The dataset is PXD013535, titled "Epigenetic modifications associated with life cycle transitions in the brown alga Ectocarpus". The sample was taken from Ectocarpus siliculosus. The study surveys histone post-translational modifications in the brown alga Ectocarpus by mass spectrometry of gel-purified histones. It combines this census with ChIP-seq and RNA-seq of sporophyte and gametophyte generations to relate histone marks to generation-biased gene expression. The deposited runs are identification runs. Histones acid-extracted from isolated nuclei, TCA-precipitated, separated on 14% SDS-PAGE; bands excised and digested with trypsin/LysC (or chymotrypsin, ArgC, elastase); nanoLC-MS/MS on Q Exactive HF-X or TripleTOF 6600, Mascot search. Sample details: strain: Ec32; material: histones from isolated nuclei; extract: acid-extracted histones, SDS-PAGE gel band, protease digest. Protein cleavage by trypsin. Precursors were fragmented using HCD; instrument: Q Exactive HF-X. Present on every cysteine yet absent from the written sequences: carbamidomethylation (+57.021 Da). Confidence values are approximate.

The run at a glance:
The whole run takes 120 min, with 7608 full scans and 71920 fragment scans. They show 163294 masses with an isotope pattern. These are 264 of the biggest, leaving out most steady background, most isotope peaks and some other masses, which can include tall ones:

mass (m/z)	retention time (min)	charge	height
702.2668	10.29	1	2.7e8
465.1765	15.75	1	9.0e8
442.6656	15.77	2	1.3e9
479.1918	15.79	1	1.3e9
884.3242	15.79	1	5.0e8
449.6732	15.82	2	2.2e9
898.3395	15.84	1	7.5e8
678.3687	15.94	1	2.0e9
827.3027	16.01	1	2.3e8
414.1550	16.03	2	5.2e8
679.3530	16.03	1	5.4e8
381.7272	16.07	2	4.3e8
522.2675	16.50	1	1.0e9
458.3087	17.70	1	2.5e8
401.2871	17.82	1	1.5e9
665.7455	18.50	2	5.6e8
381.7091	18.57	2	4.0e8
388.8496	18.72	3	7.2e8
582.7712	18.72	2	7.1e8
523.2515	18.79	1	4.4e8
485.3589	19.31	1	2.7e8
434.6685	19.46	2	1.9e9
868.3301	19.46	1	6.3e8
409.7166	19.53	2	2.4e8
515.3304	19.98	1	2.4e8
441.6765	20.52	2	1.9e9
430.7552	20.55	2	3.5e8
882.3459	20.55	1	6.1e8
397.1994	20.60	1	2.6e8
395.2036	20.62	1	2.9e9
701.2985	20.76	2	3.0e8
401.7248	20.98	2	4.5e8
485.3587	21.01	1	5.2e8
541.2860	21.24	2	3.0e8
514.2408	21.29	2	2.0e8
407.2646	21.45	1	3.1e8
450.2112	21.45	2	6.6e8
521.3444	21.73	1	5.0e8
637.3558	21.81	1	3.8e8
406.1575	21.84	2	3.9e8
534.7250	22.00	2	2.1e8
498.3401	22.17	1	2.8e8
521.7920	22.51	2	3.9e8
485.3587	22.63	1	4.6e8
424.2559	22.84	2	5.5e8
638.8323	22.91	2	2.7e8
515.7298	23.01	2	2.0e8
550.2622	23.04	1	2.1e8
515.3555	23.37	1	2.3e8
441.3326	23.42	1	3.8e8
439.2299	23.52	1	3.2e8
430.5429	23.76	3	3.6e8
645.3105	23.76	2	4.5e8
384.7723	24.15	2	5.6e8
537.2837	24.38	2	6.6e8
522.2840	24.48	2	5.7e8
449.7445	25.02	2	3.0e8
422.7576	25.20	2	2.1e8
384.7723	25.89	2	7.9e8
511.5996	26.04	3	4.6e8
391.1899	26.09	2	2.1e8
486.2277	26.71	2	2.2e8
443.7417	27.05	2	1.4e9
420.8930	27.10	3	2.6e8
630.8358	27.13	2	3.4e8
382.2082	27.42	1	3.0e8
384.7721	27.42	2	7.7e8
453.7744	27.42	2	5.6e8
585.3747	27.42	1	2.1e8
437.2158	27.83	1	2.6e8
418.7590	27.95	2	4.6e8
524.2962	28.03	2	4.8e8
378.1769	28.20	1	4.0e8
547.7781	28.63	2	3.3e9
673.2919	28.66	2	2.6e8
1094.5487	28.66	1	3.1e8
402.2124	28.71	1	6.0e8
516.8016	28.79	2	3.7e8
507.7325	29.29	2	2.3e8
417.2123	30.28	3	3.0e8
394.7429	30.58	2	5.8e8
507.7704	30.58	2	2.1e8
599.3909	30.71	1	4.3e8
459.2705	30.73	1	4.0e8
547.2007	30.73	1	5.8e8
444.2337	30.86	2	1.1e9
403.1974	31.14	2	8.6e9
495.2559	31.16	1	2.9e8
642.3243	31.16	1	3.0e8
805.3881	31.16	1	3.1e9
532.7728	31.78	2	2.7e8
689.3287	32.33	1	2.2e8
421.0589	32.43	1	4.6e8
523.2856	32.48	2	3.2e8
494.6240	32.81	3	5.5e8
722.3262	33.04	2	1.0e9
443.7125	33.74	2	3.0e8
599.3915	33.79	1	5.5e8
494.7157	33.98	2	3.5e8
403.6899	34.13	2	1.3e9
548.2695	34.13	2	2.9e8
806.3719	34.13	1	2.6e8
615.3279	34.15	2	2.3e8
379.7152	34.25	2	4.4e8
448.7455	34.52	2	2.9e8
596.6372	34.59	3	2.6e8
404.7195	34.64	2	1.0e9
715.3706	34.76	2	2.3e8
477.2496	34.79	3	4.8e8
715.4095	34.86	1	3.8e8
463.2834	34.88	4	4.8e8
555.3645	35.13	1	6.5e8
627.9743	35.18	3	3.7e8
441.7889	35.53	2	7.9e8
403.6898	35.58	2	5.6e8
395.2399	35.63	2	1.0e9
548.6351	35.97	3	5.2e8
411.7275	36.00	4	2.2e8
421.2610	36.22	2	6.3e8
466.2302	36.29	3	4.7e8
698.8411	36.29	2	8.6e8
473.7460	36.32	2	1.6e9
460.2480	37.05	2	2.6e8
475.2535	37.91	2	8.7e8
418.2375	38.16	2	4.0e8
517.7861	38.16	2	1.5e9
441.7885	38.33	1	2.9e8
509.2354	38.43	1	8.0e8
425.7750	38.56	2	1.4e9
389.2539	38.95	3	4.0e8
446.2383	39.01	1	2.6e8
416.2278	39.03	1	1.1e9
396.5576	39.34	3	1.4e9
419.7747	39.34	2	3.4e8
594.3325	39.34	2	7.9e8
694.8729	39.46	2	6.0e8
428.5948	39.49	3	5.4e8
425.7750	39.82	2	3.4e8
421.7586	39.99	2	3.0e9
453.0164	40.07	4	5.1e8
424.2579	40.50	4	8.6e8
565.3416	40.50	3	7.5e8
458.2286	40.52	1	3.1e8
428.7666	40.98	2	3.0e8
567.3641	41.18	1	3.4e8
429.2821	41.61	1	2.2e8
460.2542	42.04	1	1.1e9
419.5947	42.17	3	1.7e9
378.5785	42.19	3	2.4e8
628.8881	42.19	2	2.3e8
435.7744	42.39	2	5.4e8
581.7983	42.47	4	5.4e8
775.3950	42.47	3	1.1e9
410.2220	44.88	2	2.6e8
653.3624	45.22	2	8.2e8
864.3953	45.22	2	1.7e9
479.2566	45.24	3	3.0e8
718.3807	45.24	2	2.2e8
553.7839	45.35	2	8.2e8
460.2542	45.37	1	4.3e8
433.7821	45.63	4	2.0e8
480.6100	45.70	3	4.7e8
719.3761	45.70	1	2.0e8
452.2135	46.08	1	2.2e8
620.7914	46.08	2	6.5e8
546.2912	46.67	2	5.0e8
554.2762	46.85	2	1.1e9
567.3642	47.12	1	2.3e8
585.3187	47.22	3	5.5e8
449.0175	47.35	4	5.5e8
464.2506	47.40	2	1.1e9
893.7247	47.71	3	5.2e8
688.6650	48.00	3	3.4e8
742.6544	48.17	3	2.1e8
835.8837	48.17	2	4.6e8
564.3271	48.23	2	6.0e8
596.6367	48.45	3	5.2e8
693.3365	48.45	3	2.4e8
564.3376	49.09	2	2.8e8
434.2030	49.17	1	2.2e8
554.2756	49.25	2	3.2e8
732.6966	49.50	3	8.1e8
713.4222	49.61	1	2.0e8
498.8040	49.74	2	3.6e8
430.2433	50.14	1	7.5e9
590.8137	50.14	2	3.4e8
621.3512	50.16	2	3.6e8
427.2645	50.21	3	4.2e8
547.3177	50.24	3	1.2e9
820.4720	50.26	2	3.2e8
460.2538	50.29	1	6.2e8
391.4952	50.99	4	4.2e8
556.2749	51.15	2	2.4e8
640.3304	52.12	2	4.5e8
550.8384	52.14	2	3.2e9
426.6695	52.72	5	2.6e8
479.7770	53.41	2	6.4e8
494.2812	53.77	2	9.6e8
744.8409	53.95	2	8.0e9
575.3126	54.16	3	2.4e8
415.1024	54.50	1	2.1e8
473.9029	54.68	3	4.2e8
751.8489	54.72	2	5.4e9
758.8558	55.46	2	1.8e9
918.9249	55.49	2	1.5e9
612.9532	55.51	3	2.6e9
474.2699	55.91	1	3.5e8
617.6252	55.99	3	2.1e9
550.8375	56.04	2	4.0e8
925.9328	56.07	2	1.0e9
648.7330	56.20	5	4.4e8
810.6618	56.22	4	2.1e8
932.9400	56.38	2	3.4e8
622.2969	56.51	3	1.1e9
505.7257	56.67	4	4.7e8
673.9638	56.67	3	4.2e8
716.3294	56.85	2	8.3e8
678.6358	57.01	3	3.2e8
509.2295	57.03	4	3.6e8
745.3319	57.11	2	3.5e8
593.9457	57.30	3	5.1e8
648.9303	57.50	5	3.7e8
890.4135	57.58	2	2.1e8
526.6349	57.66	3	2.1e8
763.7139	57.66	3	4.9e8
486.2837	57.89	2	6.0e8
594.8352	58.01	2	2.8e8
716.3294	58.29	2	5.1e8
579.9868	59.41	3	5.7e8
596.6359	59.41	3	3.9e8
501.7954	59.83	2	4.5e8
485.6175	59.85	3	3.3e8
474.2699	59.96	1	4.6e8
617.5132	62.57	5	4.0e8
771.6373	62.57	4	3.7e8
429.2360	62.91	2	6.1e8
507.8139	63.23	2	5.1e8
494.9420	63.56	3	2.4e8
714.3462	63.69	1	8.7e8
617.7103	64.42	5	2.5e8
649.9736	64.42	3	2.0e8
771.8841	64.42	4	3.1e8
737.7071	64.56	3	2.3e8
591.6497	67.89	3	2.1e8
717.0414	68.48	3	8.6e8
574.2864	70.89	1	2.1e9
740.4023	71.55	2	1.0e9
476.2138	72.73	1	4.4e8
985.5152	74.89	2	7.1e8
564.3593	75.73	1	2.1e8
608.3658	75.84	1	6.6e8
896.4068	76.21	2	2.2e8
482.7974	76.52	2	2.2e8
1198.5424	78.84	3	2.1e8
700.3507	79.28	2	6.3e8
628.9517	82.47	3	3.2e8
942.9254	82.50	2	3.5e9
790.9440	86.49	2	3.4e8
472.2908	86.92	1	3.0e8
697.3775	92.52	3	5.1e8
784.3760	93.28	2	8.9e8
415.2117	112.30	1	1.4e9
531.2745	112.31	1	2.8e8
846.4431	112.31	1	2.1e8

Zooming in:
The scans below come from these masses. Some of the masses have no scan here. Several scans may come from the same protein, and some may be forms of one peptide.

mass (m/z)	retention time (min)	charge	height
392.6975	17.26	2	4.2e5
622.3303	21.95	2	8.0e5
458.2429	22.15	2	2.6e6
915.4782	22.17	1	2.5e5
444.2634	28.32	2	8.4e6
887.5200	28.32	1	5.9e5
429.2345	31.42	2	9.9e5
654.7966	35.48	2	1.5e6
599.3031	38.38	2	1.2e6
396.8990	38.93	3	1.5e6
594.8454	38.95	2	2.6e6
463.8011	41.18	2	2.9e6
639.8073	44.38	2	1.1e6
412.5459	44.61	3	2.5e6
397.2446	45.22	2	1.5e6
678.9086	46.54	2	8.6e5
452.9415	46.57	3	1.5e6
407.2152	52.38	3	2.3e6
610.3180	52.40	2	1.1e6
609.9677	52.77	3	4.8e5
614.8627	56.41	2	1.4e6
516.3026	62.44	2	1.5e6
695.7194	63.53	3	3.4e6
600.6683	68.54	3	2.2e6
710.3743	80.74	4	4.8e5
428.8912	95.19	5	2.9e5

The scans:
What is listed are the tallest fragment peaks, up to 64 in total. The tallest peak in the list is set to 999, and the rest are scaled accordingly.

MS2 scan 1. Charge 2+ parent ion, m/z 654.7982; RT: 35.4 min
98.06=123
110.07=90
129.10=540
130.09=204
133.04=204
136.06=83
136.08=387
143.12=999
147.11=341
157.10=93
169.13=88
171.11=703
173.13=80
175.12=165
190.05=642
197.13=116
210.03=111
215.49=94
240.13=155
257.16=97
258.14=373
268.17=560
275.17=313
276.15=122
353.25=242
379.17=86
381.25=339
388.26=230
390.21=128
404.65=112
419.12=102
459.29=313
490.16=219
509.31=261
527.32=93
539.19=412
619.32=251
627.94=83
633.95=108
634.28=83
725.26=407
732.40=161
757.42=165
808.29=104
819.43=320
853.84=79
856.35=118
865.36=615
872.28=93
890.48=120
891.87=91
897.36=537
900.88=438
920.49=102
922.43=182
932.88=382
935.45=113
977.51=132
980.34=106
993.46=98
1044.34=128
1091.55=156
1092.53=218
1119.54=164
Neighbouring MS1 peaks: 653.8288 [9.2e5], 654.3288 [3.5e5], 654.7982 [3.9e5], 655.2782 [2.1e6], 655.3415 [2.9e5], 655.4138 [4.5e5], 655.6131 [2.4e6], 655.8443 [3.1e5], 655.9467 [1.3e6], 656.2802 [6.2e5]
Best match: (+42.01)-M(+15.99)DNASLTQSQR (confident, 99%)
From: Uncharacterized protein (Esi_0091_0101, D7G8S9)
Peak annotations: 175.12 y1, 190.05 b1, 390.21 y3, 419.12 b3, 490.16 b4, 619.32 y5, 732.40 y6, 819.43 y7, 890.48 y8, 1119.54 y10

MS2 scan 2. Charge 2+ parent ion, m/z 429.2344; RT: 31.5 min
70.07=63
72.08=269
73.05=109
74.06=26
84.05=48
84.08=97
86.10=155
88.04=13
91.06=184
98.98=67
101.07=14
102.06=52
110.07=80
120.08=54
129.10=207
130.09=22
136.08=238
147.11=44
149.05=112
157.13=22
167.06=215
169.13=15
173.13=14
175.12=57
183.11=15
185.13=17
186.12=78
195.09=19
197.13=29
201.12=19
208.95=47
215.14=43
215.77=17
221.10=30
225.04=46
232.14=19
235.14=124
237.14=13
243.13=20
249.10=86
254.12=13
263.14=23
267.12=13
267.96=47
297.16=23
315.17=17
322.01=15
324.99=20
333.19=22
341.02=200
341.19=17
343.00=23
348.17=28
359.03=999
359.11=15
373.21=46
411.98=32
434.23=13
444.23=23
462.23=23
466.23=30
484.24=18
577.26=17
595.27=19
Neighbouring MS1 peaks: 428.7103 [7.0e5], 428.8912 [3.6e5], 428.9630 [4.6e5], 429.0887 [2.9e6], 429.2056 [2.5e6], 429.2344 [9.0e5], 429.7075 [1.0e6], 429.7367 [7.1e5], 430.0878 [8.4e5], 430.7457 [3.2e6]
Best match: no peptide assigned

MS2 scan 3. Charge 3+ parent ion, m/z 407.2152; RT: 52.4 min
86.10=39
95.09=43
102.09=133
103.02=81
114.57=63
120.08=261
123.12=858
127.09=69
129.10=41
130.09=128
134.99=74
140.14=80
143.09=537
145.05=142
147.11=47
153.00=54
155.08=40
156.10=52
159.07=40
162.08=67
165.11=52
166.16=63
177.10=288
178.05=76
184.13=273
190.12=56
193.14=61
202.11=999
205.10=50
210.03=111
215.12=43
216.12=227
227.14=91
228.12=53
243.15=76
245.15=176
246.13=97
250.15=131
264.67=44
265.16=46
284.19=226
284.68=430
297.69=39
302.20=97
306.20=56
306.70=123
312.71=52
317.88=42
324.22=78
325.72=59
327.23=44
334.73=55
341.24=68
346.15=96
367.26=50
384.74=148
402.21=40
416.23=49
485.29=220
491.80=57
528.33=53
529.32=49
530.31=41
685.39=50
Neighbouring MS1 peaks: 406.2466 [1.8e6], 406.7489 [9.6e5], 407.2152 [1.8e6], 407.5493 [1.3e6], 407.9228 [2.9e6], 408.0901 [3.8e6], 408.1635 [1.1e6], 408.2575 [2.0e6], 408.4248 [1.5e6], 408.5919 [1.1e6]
Best match: GFGPTMVHFVK (probable, 90%)
From: Uncharacterized protein (Esi_0091_0101, D7G8S9)
Peak annotations: 120.08 F immonium, 129.10 y1-H2O, 130.09 y1-NH3, 147.11 y1, 177.10 a2, 205.10 b2, 530.31 y4

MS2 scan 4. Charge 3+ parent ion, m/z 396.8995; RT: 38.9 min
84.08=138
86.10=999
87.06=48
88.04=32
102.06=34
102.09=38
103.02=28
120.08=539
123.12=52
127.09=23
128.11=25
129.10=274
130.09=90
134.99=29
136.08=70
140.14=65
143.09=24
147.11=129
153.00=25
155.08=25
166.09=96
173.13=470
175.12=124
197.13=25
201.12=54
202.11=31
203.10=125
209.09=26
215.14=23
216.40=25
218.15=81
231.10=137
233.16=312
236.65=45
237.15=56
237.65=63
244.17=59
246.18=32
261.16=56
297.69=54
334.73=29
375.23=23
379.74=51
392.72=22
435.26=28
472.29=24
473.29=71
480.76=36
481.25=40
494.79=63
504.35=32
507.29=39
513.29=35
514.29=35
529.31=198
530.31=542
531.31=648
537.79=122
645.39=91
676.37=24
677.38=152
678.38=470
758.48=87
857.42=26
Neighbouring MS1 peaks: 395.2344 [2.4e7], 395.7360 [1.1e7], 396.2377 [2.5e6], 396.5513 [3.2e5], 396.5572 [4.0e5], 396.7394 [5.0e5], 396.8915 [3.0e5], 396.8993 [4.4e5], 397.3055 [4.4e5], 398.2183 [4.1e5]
Best match: SLTELGLKEAK (confident, 98%)
From: Large ribosomal subunit protein bL12c (rpl12, D1J716)
Peak annotations: 84.08 K-NH3 immonium, 86.10 L/I immonium, 102.06 E immonium, 129.10 y1-H2O, 130.09 y1-NH3, 147.11 y1, 173.13 a2, 201.12 b2, 218.15 y2, 379.74 y7^2, 435.26 y8-H2O^2, 494.79 y9^2, 645.39 y6, 758.48 y7

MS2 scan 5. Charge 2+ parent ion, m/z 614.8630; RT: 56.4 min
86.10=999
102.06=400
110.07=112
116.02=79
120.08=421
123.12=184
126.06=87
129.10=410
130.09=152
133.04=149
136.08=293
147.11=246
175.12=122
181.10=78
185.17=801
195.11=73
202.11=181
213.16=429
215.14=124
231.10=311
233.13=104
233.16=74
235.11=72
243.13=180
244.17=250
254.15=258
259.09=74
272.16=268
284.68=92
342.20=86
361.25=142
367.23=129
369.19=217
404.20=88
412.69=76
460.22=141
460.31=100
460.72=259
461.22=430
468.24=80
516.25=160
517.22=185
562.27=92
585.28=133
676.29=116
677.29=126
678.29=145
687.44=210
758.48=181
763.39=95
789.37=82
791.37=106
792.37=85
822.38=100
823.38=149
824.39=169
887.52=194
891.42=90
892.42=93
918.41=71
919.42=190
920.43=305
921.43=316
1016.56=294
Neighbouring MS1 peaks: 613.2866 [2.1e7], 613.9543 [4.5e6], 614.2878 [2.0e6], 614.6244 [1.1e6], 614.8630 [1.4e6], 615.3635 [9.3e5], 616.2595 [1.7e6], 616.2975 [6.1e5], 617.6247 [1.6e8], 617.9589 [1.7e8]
Best match: VLEEAGAVVTLK (probable, 95%)
From: Large ribosomal subunit protein bL12c (rpl12, D1J716)
Peak annotations: 86.10 L/I immonium, 102.06 E immonium, 129.10 y1-H2O, 130.09 y1-NH3, 147.11 y1, 185.17 a2, 213.16 b2, 342.20 b3, 361.25 y3, 460.31 y4, 687.44 y7, 758.48 y8, 887.52 y9, 1016.56 y10

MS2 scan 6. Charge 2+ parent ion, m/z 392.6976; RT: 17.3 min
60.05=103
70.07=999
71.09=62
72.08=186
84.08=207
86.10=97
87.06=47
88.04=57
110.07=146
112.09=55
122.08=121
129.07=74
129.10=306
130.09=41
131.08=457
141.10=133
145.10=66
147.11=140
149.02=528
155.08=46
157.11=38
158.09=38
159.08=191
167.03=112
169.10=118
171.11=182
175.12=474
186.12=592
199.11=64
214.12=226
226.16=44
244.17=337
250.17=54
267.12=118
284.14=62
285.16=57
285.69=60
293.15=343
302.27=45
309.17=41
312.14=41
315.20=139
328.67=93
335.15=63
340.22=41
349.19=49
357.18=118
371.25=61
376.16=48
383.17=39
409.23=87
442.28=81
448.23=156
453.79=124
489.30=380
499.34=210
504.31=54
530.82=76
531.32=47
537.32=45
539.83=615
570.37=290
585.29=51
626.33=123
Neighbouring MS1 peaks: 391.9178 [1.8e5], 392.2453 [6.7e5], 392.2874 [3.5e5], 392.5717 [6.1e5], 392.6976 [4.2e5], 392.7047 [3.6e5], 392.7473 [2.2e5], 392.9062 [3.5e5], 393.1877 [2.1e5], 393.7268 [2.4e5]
Best match: AGAHLCR (probable, 90%)
From: Uncharacterized protein (Esi_0060_0012, D8LQP8)
Peak annotations: 86.10 L/I immonium, 110.07 H immonium, 112.09 R-NH3 immonium, 129.07 b2, 157.11 y1-H2O, 158.09 y1-NH3, 175.12 y1, 293.15 y4^2, 328.67 y5^2, 335.15 y2, 357.18 y6^2, 448.23 y3, 585.29 y4

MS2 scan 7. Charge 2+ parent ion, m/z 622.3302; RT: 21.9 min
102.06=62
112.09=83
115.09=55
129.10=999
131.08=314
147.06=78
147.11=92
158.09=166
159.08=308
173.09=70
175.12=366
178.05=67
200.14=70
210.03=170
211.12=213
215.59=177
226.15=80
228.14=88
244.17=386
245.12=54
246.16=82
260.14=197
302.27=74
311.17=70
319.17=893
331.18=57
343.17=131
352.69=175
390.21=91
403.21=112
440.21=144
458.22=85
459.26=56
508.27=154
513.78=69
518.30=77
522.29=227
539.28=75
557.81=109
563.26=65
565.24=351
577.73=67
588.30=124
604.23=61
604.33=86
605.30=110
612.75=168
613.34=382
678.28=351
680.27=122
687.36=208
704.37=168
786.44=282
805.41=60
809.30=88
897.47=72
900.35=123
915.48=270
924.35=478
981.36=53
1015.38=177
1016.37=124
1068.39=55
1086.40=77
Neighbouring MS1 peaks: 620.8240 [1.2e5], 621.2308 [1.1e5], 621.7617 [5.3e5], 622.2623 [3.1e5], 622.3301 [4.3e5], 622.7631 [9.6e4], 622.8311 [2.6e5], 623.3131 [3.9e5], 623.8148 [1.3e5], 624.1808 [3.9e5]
Best match: EAKEVVENTPK (confident, 99%)
From: Large ribosomal subunit protein bL12c (rpl12, D1J716)
Peak annotations: 102.06 a1, 129.10 y1-H2O, 147.11 y1, 173.09 a2, 226.15 y2-H2O, 244.17 y2, 311.17 b3-H2O, 440.21 b4-H2O, 458.22 b4, 459.26 y4, 513.78 y9-NH3^2, 522.29 y9^2, 539.28 b5-H2O, 557.81 y10^2, 588.30 y5, 613.34 precursor-H2O^2, 687.36 y6, 786.44 y7, 897.47 y8-H2O, 915.48 y8
Apparently also in the isolation window: ARDGYDMDGSR (2+, m/z 621.76): 175.12 y1, 228.14 b2, 319.17 y3, 343.17 b3, 565.24 y5, 678.28 b6, 680.27 y6, 900.35 y8, 924.35 b8, 1015.38 y9

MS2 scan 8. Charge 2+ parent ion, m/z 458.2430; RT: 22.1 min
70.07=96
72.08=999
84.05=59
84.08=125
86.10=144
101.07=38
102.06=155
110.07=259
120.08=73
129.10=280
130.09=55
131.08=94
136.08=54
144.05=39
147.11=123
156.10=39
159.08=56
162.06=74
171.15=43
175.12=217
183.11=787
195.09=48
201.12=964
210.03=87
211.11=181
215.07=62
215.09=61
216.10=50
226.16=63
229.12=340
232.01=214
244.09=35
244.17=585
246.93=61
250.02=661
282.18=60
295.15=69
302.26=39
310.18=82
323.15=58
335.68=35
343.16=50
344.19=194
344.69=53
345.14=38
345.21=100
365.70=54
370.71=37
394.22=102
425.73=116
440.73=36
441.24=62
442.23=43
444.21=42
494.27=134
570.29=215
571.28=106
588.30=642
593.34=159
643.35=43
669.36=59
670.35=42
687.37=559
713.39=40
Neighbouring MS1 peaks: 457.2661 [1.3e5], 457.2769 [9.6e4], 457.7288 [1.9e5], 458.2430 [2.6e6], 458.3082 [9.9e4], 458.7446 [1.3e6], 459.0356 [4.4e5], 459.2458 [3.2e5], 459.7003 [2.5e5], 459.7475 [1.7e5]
Relative to scan 7, the neutral mass is about 328.17 Da lighter. Recurring here: that scan's y1, y2, y5 and y6.
Best match: EVVENTPK (confident, 99%)
From: Large ribosomal subunit protein bL12c (rpl12, D1J716)
Peak annotations: 70.07 P immonium, 72.08 V immonium, 84.05 E-H2O immonium, 84.08 K-NH3 immonium, 102.06 a1, 129.10 y1-H2O, 130.09 y1-NH3, 147.11 y1, 201.12 a2, 211.11 b2-H2O, 216.10 internal NT, 226.16 y2-H2O, 229.12 b2, 244.09 internal EN, 244.17 y2, 310.18 b3-H2O, 335.68 y6-NH3^2, 343.16 internal VEN, 344.19 y6^2, 345.14 internal ENT, 345.21 y3, 441.24 y4-H2O, 442.23 y4-NH3, 444.21 internal VENT, 570.29 y5-H2O, 588.30 y5, 669.36 y6-H2O, 670.35 y6-NH3, 687.37 y6

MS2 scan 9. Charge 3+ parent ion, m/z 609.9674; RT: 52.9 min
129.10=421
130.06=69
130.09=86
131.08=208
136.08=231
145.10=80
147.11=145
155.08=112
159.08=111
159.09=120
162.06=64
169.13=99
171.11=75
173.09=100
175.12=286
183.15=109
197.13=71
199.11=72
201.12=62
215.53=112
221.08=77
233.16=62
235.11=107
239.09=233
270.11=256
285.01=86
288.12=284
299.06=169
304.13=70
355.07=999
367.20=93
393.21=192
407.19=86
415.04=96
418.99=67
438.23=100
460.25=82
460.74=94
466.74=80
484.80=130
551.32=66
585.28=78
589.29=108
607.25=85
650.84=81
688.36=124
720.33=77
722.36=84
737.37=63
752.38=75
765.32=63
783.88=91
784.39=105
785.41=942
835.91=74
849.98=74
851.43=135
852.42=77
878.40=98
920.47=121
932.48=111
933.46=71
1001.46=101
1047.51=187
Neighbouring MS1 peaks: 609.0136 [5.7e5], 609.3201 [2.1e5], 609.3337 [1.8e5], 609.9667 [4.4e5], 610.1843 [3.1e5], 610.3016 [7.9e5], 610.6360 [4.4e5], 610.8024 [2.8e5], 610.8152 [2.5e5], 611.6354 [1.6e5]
Best match: SAPEHQDLVNDALAYGK (confident, 98%)
From: Transaldolase (Esi_0003_0136, D7FVZ8)
Peak annotations: 129.10 y1-H2O, 130.09 y1-NH3, 131.08 a2, 136.08 Y immonium, 147.11 y1, 159.08 b2, 367.20 y3, 438.23 y4, 466.74 y9-H2O^2, 551.32 y5, 722.36 y13^2, 737.37 y7, 765.32 b7, 851.43 y8, 878.40 b8, 932.48 y9-H2O, 933.46 y9-NH3

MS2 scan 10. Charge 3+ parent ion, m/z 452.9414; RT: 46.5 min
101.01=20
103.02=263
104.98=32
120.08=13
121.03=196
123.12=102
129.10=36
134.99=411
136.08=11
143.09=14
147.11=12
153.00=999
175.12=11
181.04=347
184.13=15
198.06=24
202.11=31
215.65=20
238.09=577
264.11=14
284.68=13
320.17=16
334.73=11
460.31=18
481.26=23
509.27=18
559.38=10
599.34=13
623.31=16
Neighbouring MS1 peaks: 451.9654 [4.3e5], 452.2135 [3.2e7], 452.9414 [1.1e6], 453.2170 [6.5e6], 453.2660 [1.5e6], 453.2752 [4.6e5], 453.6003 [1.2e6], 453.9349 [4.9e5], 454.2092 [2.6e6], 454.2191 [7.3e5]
Best match: KVLEEAGAVVTLK (probable, 90%)
From: Large ribosomal subunit protein bL12c (rpl12, D1J716)
Peak annotations: 129.10 y1-H2O, 147.11 y1, 460.31 y4, 559.38 y5, 599.34 b5

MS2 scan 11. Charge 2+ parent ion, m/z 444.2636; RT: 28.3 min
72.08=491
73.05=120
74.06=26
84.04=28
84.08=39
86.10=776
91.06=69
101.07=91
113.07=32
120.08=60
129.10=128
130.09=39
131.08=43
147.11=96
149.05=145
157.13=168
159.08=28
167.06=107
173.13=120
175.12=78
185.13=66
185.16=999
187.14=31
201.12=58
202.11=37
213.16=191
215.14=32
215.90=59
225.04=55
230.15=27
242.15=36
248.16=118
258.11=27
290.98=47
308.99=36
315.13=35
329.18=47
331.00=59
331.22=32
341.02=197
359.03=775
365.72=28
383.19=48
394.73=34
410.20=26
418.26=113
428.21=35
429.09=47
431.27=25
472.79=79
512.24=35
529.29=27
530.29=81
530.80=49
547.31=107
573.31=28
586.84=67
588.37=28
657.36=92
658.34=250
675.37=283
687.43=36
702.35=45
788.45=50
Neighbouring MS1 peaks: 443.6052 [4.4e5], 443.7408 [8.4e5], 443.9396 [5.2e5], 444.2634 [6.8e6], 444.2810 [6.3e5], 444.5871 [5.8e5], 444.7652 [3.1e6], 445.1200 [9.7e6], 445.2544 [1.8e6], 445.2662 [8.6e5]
Best match: VIQEGLTK (confident, 99%)
From: Large ribosomal subunit protein bL12c (rpl12, D1J716)
Peak annotations: 72.08 V immonium, 74.06 T immonium, 84.04 E-H2O immonium, 84.08 K-NH3 immonium, 86.10 L/I immonium, 101.07 Q immonium, 129.10 y1-H2O, 130.09 y1-NH3, 147.11 y1, 185.16 a2, 187.14 internal LT-CO, 201.12 y4-NH3^2, 213.16 b2, 215.14 internal LT, 230.15 y2-H2O, 242.15 internal IQ, 248.16 y2, 258.11 internal QE, 315.13 internal QEG, 329.18 y6-H2O^2, 394.73 y7^2, 418.26 y4, 428.21 internal IQEG, 547.31 y5, 657.36 y6-H2O, 658.34 y6-NH3, 675.37 y6, 788.45 y7

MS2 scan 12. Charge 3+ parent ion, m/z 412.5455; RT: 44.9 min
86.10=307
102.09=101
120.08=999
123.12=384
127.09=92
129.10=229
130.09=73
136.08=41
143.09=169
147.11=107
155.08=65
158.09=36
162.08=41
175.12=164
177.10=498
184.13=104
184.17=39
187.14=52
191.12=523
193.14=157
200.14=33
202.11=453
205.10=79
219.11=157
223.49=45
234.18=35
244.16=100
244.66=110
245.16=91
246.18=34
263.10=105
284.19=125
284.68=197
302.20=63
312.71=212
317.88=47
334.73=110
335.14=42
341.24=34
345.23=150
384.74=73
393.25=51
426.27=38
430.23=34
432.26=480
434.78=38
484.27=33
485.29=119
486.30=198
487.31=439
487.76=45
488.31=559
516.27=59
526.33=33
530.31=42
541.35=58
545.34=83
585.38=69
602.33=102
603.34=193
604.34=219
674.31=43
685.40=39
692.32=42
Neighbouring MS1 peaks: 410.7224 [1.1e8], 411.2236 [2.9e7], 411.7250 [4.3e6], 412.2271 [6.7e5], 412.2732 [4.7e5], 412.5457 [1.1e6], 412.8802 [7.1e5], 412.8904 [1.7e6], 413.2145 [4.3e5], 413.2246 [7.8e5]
Relative to scan 3, this peptide measures about 15.99 Da heavier. The peaks in common include scan 3's b2, y1 and y4.
Best match: GFGPTM(+15.99)VHFVK (confident, 99%)
From: Uncharacterized protein (Esi_0091_0101, D7G8S9)
Peak annotations: 120.08 F immonium, 129.10 y1-H2O, 130.09 y1-NH3, 147.11 y1, 177.10 a2, 205.10 b2, 246.18 y2, 393.25 y3, 430.23 y7-H2O^2, 484.27 y9-CH4SO^2, 487.76 y8^2, 516.27 y9^2, 530.31 y4
Apparently also in the isolation window: AKFDETLSGLR (3+, m/z 412.89): 175.12 y1, 200.14 b2, 345.23 y3, 432.26 y4, 545.34 y5, 692.32 b6

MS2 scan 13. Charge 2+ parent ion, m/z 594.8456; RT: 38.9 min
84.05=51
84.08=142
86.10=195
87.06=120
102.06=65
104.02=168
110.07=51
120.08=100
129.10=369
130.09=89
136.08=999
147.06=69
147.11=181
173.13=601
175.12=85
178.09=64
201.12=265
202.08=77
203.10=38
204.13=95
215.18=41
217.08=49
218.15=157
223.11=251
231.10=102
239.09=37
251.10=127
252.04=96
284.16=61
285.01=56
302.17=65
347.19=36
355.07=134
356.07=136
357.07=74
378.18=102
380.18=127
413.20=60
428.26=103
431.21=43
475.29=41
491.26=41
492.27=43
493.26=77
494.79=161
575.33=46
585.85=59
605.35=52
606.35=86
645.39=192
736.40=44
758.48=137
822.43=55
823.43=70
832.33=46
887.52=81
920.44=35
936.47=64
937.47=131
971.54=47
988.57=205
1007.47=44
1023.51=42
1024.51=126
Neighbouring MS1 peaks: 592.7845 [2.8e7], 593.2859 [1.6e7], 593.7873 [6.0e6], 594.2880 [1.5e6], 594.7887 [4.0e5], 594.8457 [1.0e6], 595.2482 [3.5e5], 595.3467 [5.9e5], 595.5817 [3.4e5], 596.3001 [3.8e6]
Same neutral mass as scan 4, at another charge and at about the same time. Recurring here: that scan's b2, y1, y2, y6, y7 and y9^2.
Best match: SLTELGLKEAK (confident, 99%)
From: Large ribosomal subunit protein bL12c (rpl12, D1J716)
Peak annotations: 84.05 E-H2O immonium, 84.08 K-NH3 immonium, 86.10 L/I immonium, 102.06 E immonium, 129.10 y1-H2O, 130.09 y1-NH3, 147.11 y1, 173.13 a2, 201.12 b2, 218.15 y2, 284.16 b3-H2O, 302.17 b3, 347.19 y3, 413.20 b4-H2O, 431.21 b4, 475.29 y4, 494.79 y9^2, 585.85 precursor-H2O^2, 645.39 y6, 758.48 y7, 887.52 y8, 971.54 b9, 988.57 y9

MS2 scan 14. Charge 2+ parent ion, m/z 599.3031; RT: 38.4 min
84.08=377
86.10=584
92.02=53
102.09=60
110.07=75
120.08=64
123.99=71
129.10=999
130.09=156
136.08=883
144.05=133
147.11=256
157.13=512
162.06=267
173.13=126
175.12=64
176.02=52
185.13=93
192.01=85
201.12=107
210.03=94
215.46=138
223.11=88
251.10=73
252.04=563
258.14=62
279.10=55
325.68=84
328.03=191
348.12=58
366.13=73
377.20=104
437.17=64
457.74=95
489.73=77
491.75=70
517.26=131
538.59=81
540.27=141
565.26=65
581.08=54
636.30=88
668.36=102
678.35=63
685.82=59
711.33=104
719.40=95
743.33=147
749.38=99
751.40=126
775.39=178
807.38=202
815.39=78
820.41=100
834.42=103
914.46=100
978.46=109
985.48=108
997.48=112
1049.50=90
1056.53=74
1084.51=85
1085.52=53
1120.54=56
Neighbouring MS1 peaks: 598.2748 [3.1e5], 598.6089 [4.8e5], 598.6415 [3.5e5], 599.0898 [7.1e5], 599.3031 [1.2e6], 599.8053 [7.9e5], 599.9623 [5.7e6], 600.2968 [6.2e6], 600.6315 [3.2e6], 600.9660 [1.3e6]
Best match: LSYDTEATVAK (confident, 99%)
From: Transaldolase (Esi_0003_0136, D7FVZ8)
Peak annotations: 84.08 K-NH3 immonium, 86.10 L/I immonium, 129.10 y1-H2O, 130.09 y1-NH3, 136.08 Y immonium, 147.11 y1, 173.13 a2, 201.12 b2, 348.12 internal SYD-H2O, 366.13 internal SYD, 719.40 y7, 834.42 y8, 997.48 y9, 1084.51 y10
Apparently also in the isolation window: ALKDSYAAYM(+15.99)KYTEK (3+, m/z 599.96): 185.13 b2, 377.20 y3, 540.27 y4, 668.36 y5, 678.35 b6, 749.38 b7, 978.46 y7, 1049.50 y8, 1120.54 y9

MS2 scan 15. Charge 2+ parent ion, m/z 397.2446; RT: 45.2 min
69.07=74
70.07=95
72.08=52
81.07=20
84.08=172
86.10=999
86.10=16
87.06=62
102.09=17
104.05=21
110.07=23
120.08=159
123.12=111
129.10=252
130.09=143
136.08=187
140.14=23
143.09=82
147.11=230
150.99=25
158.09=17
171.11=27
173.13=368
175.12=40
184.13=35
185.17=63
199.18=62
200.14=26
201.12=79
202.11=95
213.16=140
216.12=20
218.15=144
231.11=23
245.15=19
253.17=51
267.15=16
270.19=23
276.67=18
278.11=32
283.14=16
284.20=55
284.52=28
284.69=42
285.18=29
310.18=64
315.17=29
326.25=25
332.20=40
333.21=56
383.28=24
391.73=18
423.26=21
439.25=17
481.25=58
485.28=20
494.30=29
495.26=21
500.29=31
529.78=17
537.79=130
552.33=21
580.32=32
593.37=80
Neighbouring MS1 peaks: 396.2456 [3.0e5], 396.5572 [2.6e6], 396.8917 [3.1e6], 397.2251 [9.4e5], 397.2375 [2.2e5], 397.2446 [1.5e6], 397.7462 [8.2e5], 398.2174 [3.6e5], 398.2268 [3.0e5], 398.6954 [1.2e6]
Best match: SIVALYK (probable, 95%)
From: Transaldolase (Esi_0003_0136, D7FVZ8)
Peak annotations: 72.08 V immonium, 84.08 K-NH3 immonium, 86.10 L/I immonium, 129.10 y1-H2O, 130.09 y1-NH3, 136.08 Y immonium, 147.11 y1, 171.11 internal VA, 173.13 a2, 185.17 internal IV-CO, 201.12 b2, 213.16 internal IV, 284.20 internal IVA, 310.18 y2, 423.26 y3, 494.30 y4, 593.37 y5

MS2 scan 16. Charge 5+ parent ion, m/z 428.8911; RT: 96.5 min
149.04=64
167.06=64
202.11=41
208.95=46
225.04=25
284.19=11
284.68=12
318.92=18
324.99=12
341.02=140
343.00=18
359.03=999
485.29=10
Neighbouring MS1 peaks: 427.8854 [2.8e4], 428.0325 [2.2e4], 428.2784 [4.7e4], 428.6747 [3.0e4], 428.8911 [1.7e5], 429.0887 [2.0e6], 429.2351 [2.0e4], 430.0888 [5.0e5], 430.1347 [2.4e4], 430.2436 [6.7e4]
Best match: no reliable match

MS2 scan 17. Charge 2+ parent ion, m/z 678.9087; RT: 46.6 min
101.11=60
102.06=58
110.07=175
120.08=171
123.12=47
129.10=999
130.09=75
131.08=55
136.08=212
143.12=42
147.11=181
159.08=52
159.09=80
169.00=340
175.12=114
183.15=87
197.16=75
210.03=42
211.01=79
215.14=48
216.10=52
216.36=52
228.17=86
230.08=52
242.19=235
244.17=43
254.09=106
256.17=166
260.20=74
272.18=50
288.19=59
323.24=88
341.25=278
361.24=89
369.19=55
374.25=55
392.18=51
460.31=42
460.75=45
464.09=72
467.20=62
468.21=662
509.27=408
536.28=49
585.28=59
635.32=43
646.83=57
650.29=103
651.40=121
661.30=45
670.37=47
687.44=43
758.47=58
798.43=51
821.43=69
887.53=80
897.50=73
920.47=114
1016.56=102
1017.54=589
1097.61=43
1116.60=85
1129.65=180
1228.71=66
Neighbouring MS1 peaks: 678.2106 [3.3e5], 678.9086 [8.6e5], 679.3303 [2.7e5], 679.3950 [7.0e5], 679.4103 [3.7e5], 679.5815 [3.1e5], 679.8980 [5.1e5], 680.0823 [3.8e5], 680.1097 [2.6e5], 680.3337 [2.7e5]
Against scan 5, this peptide measures about 128.09 Da heavier. The peaks in common include that scan's y1, y3, y4, y7, y8, y9 and y10. Shifted by that mass: that scan's b2 to 341.25 (b3 here).
Best match: KVLEEAGAVVTLK (confident, 99%)
From: Large ribosomal subunit protein bL12c (rpl12, D1J716)
Peak annotations: 101.11 a1, 102.06 E immonium, 129.10 y1-H2O, 130.09 y1-NH3, 147.11 y1, 228.17 b2, 242.19 y2-H2O, 260.20 y2, 323.24 b3-H2O, 341.25 b3, 361.24 y3, 460.31 y4, 670.37 b6, 687.44 y7, 758.47 y8, 798.43 b8, 887.53 y9, 897.50 b9, 1016.56 y10, 1097.61 b11, 1129.65 y11, 1228.71 y12

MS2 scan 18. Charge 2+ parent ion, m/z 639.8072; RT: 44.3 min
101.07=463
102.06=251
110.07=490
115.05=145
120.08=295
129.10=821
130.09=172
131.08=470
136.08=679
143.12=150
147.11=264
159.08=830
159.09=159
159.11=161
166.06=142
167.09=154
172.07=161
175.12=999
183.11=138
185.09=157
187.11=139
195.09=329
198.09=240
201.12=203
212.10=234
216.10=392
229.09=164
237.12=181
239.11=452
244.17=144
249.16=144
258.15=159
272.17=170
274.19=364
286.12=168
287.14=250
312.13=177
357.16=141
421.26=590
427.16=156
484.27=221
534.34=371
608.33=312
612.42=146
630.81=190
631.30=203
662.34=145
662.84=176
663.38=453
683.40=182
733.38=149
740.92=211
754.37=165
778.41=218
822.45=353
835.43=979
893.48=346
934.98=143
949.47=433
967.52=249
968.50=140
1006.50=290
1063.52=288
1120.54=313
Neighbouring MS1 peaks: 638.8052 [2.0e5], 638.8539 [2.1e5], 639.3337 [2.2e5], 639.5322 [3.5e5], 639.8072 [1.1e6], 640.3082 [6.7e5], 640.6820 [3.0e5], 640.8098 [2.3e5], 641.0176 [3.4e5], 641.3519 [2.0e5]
Best match: TGGGGNGDELFVR (confident, 99%)
From: Uncharacterized protein (Esi_0060_0012, D8LQP8)
Peak annotations: 102.06 E immonium, 115.05 internal GG, 120.08 F immonium, 131.08 a2, 159.08 b2, 172.07 internal GN, 175.12 y1, 198.09 b3-H2O, 216.10 b3, 229.09 internal GGN, 274.19 y2, 421.26 y3, 427.16 b6-NH3, 534.34 y4, 630.81 precursor-H2O^2, 631.30 precursor-NH3^2, 663.38 y5, 778.41 y6, 835.43 y7, 949.47 y8, 1006.50 y9, 1063.52 y10, 1120.54 y11

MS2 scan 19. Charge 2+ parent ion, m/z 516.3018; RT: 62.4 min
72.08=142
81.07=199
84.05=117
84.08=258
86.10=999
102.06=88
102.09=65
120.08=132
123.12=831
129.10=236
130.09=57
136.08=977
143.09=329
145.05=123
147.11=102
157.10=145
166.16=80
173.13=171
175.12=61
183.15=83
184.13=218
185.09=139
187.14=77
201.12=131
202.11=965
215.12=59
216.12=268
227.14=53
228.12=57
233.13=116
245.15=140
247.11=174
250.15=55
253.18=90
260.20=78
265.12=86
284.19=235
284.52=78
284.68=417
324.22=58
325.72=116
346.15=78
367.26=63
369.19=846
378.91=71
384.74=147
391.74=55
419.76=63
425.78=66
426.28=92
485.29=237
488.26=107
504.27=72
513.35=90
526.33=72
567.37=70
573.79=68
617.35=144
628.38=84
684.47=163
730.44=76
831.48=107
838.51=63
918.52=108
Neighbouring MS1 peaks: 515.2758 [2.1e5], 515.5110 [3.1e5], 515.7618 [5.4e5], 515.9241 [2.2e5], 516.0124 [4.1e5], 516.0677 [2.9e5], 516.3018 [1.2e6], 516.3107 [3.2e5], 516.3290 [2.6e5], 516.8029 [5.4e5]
Best match: ISTLIDELK (confident, 99%)
From: Large ribosomal subunit protein bL12c (rpl12, D1J716)
Peak annotations: 84.05 E-H2O immonium, 84.08 K-NH3 immonium, 86.10 L/I immonium, 102.06 E immonium, 129.10 y1-H2O, 130.09 y1-NH3, 147.11 y1, 173.13 a2, 201.12 b2, 260.20 y2, 504.27 y4, 617.35 y5, 730.44 y6, 831.48 y7, 918.52 y8

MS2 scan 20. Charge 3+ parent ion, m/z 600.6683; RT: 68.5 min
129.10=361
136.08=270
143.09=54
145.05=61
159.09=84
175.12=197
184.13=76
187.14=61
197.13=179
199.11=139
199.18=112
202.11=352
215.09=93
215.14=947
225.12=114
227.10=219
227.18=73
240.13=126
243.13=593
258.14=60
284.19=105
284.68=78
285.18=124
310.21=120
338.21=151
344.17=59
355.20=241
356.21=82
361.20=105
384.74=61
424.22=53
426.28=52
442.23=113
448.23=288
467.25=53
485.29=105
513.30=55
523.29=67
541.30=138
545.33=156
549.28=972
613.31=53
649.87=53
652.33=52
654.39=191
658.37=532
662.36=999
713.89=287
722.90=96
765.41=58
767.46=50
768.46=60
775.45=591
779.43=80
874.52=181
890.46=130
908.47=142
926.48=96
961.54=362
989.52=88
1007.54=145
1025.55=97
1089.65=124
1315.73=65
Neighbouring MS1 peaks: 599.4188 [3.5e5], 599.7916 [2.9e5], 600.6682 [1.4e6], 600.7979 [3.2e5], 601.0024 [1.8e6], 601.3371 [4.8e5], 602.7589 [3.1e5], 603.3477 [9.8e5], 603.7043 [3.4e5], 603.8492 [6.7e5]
Best match: ELIEPEKSVILTSWR (confident, 99%)
From: Uncharacterized protein (Esi_0060_0012, D8LQP8)
Peak annotations: 159.09 W immonium, 175.12 y1, 199.11 internal EP-CO, 199.18 internal LI-CO, 215.14 a2, 225.12 b2-H2O, 227.10 internal EP, 227.18 internal LI, 240.13 internal EK-H2O, 243.13 b2, 258.14 internal EK, 338.21 b3-H2O, 344.17 y2-NH3, 355.20 internal PEK, 356.21 b3, 361.20 y2, 442.23 internal PEKS, 448.23 y3, 467.25 b4-H2O, 541.30 internal PEKSV, 545.33 y9^2, 549.28 y4, 649.87 y11-NH3^2, 654.39 internal PEKSVI, 658.37 y11^2, 662.36 y5, 713.89 y12-H2O^2, 722.90 y12^2, 775.45 y6, 779.43 y13^2, 874.52 y7, 908.47 b8-H2O, 926.48 b8, 961.54 y8, 1007.54 b9-H2O, 1025.55 b9, 1089.65 y9, 1315.73 y11

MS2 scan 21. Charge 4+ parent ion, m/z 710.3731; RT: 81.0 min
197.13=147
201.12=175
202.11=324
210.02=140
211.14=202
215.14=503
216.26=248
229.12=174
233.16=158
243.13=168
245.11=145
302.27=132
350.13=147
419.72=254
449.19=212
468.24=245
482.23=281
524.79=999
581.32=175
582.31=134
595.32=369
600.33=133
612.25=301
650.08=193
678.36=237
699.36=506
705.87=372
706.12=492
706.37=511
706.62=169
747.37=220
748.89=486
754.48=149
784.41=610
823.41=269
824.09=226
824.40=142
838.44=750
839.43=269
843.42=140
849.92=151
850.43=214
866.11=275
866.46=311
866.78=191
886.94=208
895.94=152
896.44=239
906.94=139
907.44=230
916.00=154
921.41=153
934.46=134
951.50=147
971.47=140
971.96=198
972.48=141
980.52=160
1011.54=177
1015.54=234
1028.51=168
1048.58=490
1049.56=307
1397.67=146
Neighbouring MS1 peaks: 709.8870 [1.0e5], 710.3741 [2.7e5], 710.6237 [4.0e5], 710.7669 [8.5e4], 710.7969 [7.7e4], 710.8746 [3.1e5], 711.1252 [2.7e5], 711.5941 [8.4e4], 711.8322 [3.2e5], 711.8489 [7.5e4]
Best match: EIKDIGKLENMAVSFDPIKDIYSGR (confident, 99%)
From: Uncharacterized protein (Esi_0060_0012, D8LQP8)
Peak annotations: 201.12 internal DI-CO, 211.14 internal PI, 215.14 a2, 229.12 internal DI, 243.13 b2, 350.13 internal SFD, 419.72 y7^2, 468.24 b4-H2O, 482.23 y4, 524.79 y9^2, 581.32 b5-H2O, 582.31 y10^2, 595.32 y5, 699.36 y12^2, 705.87 precursor-H2O^4, 706.12 precursor-NH3^4, 706.37 precursor-NH3^4 13C, 747.37 y20^3, 748.89 y13^2, 784.41 y14^2, 823.41 y22^3, 838.44 y7, 849.92 y15^2, 866.11 y23^3, 886.94 b16-H2O^2, 895.94 b16^2, 896.44 b16^2 13C, 906.94 y16^2, 907.44 y16^2 13C, 971.47 y17^2, 1048.58 y9

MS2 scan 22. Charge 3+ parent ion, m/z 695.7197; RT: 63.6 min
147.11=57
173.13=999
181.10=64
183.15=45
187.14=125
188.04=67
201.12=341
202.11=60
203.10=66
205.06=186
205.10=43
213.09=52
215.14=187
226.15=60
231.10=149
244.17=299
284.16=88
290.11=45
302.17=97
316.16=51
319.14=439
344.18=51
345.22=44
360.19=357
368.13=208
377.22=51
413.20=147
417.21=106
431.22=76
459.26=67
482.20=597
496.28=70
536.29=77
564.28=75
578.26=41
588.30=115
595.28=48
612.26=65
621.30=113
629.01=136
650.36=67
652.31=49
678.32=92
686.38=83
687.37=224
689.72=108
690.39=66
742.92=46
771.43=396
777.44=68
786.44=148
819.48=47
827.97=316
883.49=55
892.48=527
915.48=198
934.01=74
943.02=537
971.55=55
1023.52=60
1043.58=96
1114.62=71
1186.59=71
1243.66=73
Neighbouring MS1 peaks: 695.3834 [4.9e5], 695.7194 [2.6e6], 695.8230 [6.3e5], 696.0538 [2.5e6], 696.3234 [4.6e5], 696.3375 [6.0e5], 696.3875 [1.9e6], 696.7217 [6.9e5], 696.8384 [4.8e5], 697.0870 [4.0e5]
Compared with scan 7, this peptide measures about 841.49 Da heavier. Shared peaks include scan 7's y1, y2, y4, y5, y6, y7 and y8. Moved by the same mass, divided by the ion's charge: that scan's y9^2 to 943.02 (y17^2 here).
Best match: SLTELGLKEAKEVVENTPK (confident, 99%)
From: Large ribosomal subunit protein bL12c (rpl12, D1J716)
Peak annotations: 147.11 y1, 173.13 a2, 187.14 internal LT-CO, 201.12 b2, 203.10 internal TE-CO, 213.09 internal TE-H2O, 215.14 internal LT, 226.15 y2-H2O, 231.10 internal TE, 244.17 y2, 284.16 b3-H2O, 302.17 b3, 344.18 y6^2, 345.22 y3, 413.20 b4-H2O, 431.22 b4, 459.26 y4, 588.30 y5, 629.01 y17^3, 650.36 b12^2, 686.38 y12^2, 687.37 y6, 689.72 precursor-H2O^3, 742.92 y13^2, 771.43 y14^2, 786.44 y7, 827.97 y15^2, 883.49 y16-H2O^2, 892.48 y16^2, 915.48 y8, 934.01 y17-H2O^2, 943.02 y17^2, 971.55 b9, 1043.58 y9, 1114.62 y10, 1243.66 y11
Apparently also in the isolation window: GM(+15.99)YMPDAITTFK (2+, m/z 695.82): 205.06 b2, 368.13 b3, 496.28 y4, 1023.52 y9, 1186.59 y10

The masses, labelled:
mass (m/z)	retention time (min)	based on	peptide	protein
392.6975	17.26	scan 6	AGAHLCR	Uncharacterized protein (D8LQP8)
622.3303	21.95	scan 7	EAKEVVENTPK	rpl12
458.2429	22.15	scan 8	EVVENTPK	rpl12
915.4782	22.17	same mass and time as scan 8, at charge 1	EVVENTPK	rpl12
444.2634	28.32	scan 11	VIQEGLTK	rpl12
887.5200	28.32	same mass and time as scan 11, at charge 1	VIQEGLTK	rpl12
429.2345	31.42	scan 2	unlabelled	-
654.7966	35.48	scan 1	(+42.01)-M(+15.99)DNASLTQSQR	Uncharacterized protein (D7G8S9)
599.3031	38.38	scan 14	LSYDTEATVAK	Transaldolase (D7FVZ8)
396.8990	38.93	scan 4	SLTELGLKEAK	rpl12
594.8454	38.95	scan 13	SLTELGLKEAK	rpl12
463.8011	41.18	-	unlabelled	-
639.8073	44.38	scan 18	TGGGGNGDELFVR	Uncharacterized protein (D8LQP8)
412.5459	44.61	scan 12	GFGPTM(+15.99)VHFVK	Uncharacterized protein (D7G8S9)
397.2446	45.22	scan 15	SIVALYK	Transaldolase (D7FVZ8)
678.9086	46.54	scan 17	KVLEEAGAVVTLK	rpl12
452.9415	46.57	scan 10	KVLEEAGAVVTLK	rpl12
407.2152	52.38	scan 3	GFGPTMVHFVK	Uncharacterized protein (D7G8S9)
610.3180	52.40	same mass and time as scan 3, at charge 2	GFGPTMVHFVK	Uncharacterized protein (D7G8S9)
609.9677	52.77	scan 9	SAPEHQDLVNDALAYGK	Transaldolase (D7FVZ8)
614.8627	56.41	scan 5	VLEEAGAVVTLK	rpl12
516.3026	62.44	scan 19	ISTLIDELK	rpl12
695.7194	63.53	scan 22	SLTELGLKEAKEVVENTPK	rpl12
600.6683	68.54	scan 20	ELIEPEKSVILTSWR	Uncharacterized protein (D8LQP8)
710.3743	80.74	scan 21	EIKDIGKLENMAVSFDPIKDIYSGR	Uncharacterized protein (D8LQP8)
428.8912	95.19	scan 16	unlabelled	-

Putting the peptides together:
- Scans 1, 3 and 12: 2 peptides of Uncharacterized protein (Esi_0091_0101, D7G8S9). These scans cover residues 1-11 and 18-28 of its 113 residues.
- Scans 4, 5, 7, 8, 10, 11, 13, 17, 19 and 22: 8 peptides of Large ribosomal subunit protein bL12c (rpl12, D1J716). These scans cover residues 5-13, 84-110 and 118-130 of its 130 residues.
- Scans 6, 18, 20 and 21: 4 peptides of Uncharacterized protein (Esi_0060_0012, D8LQP8). These scans cover residues 107-134 and 221-252 of its 260 residues.
- Scans 9, 14 and 15: 3 peptides of Transaldolase (Esi_0003_0136, D7FVZ8). These scans cover residues 54-70, 469-479 and 482-488 of its 693 residues.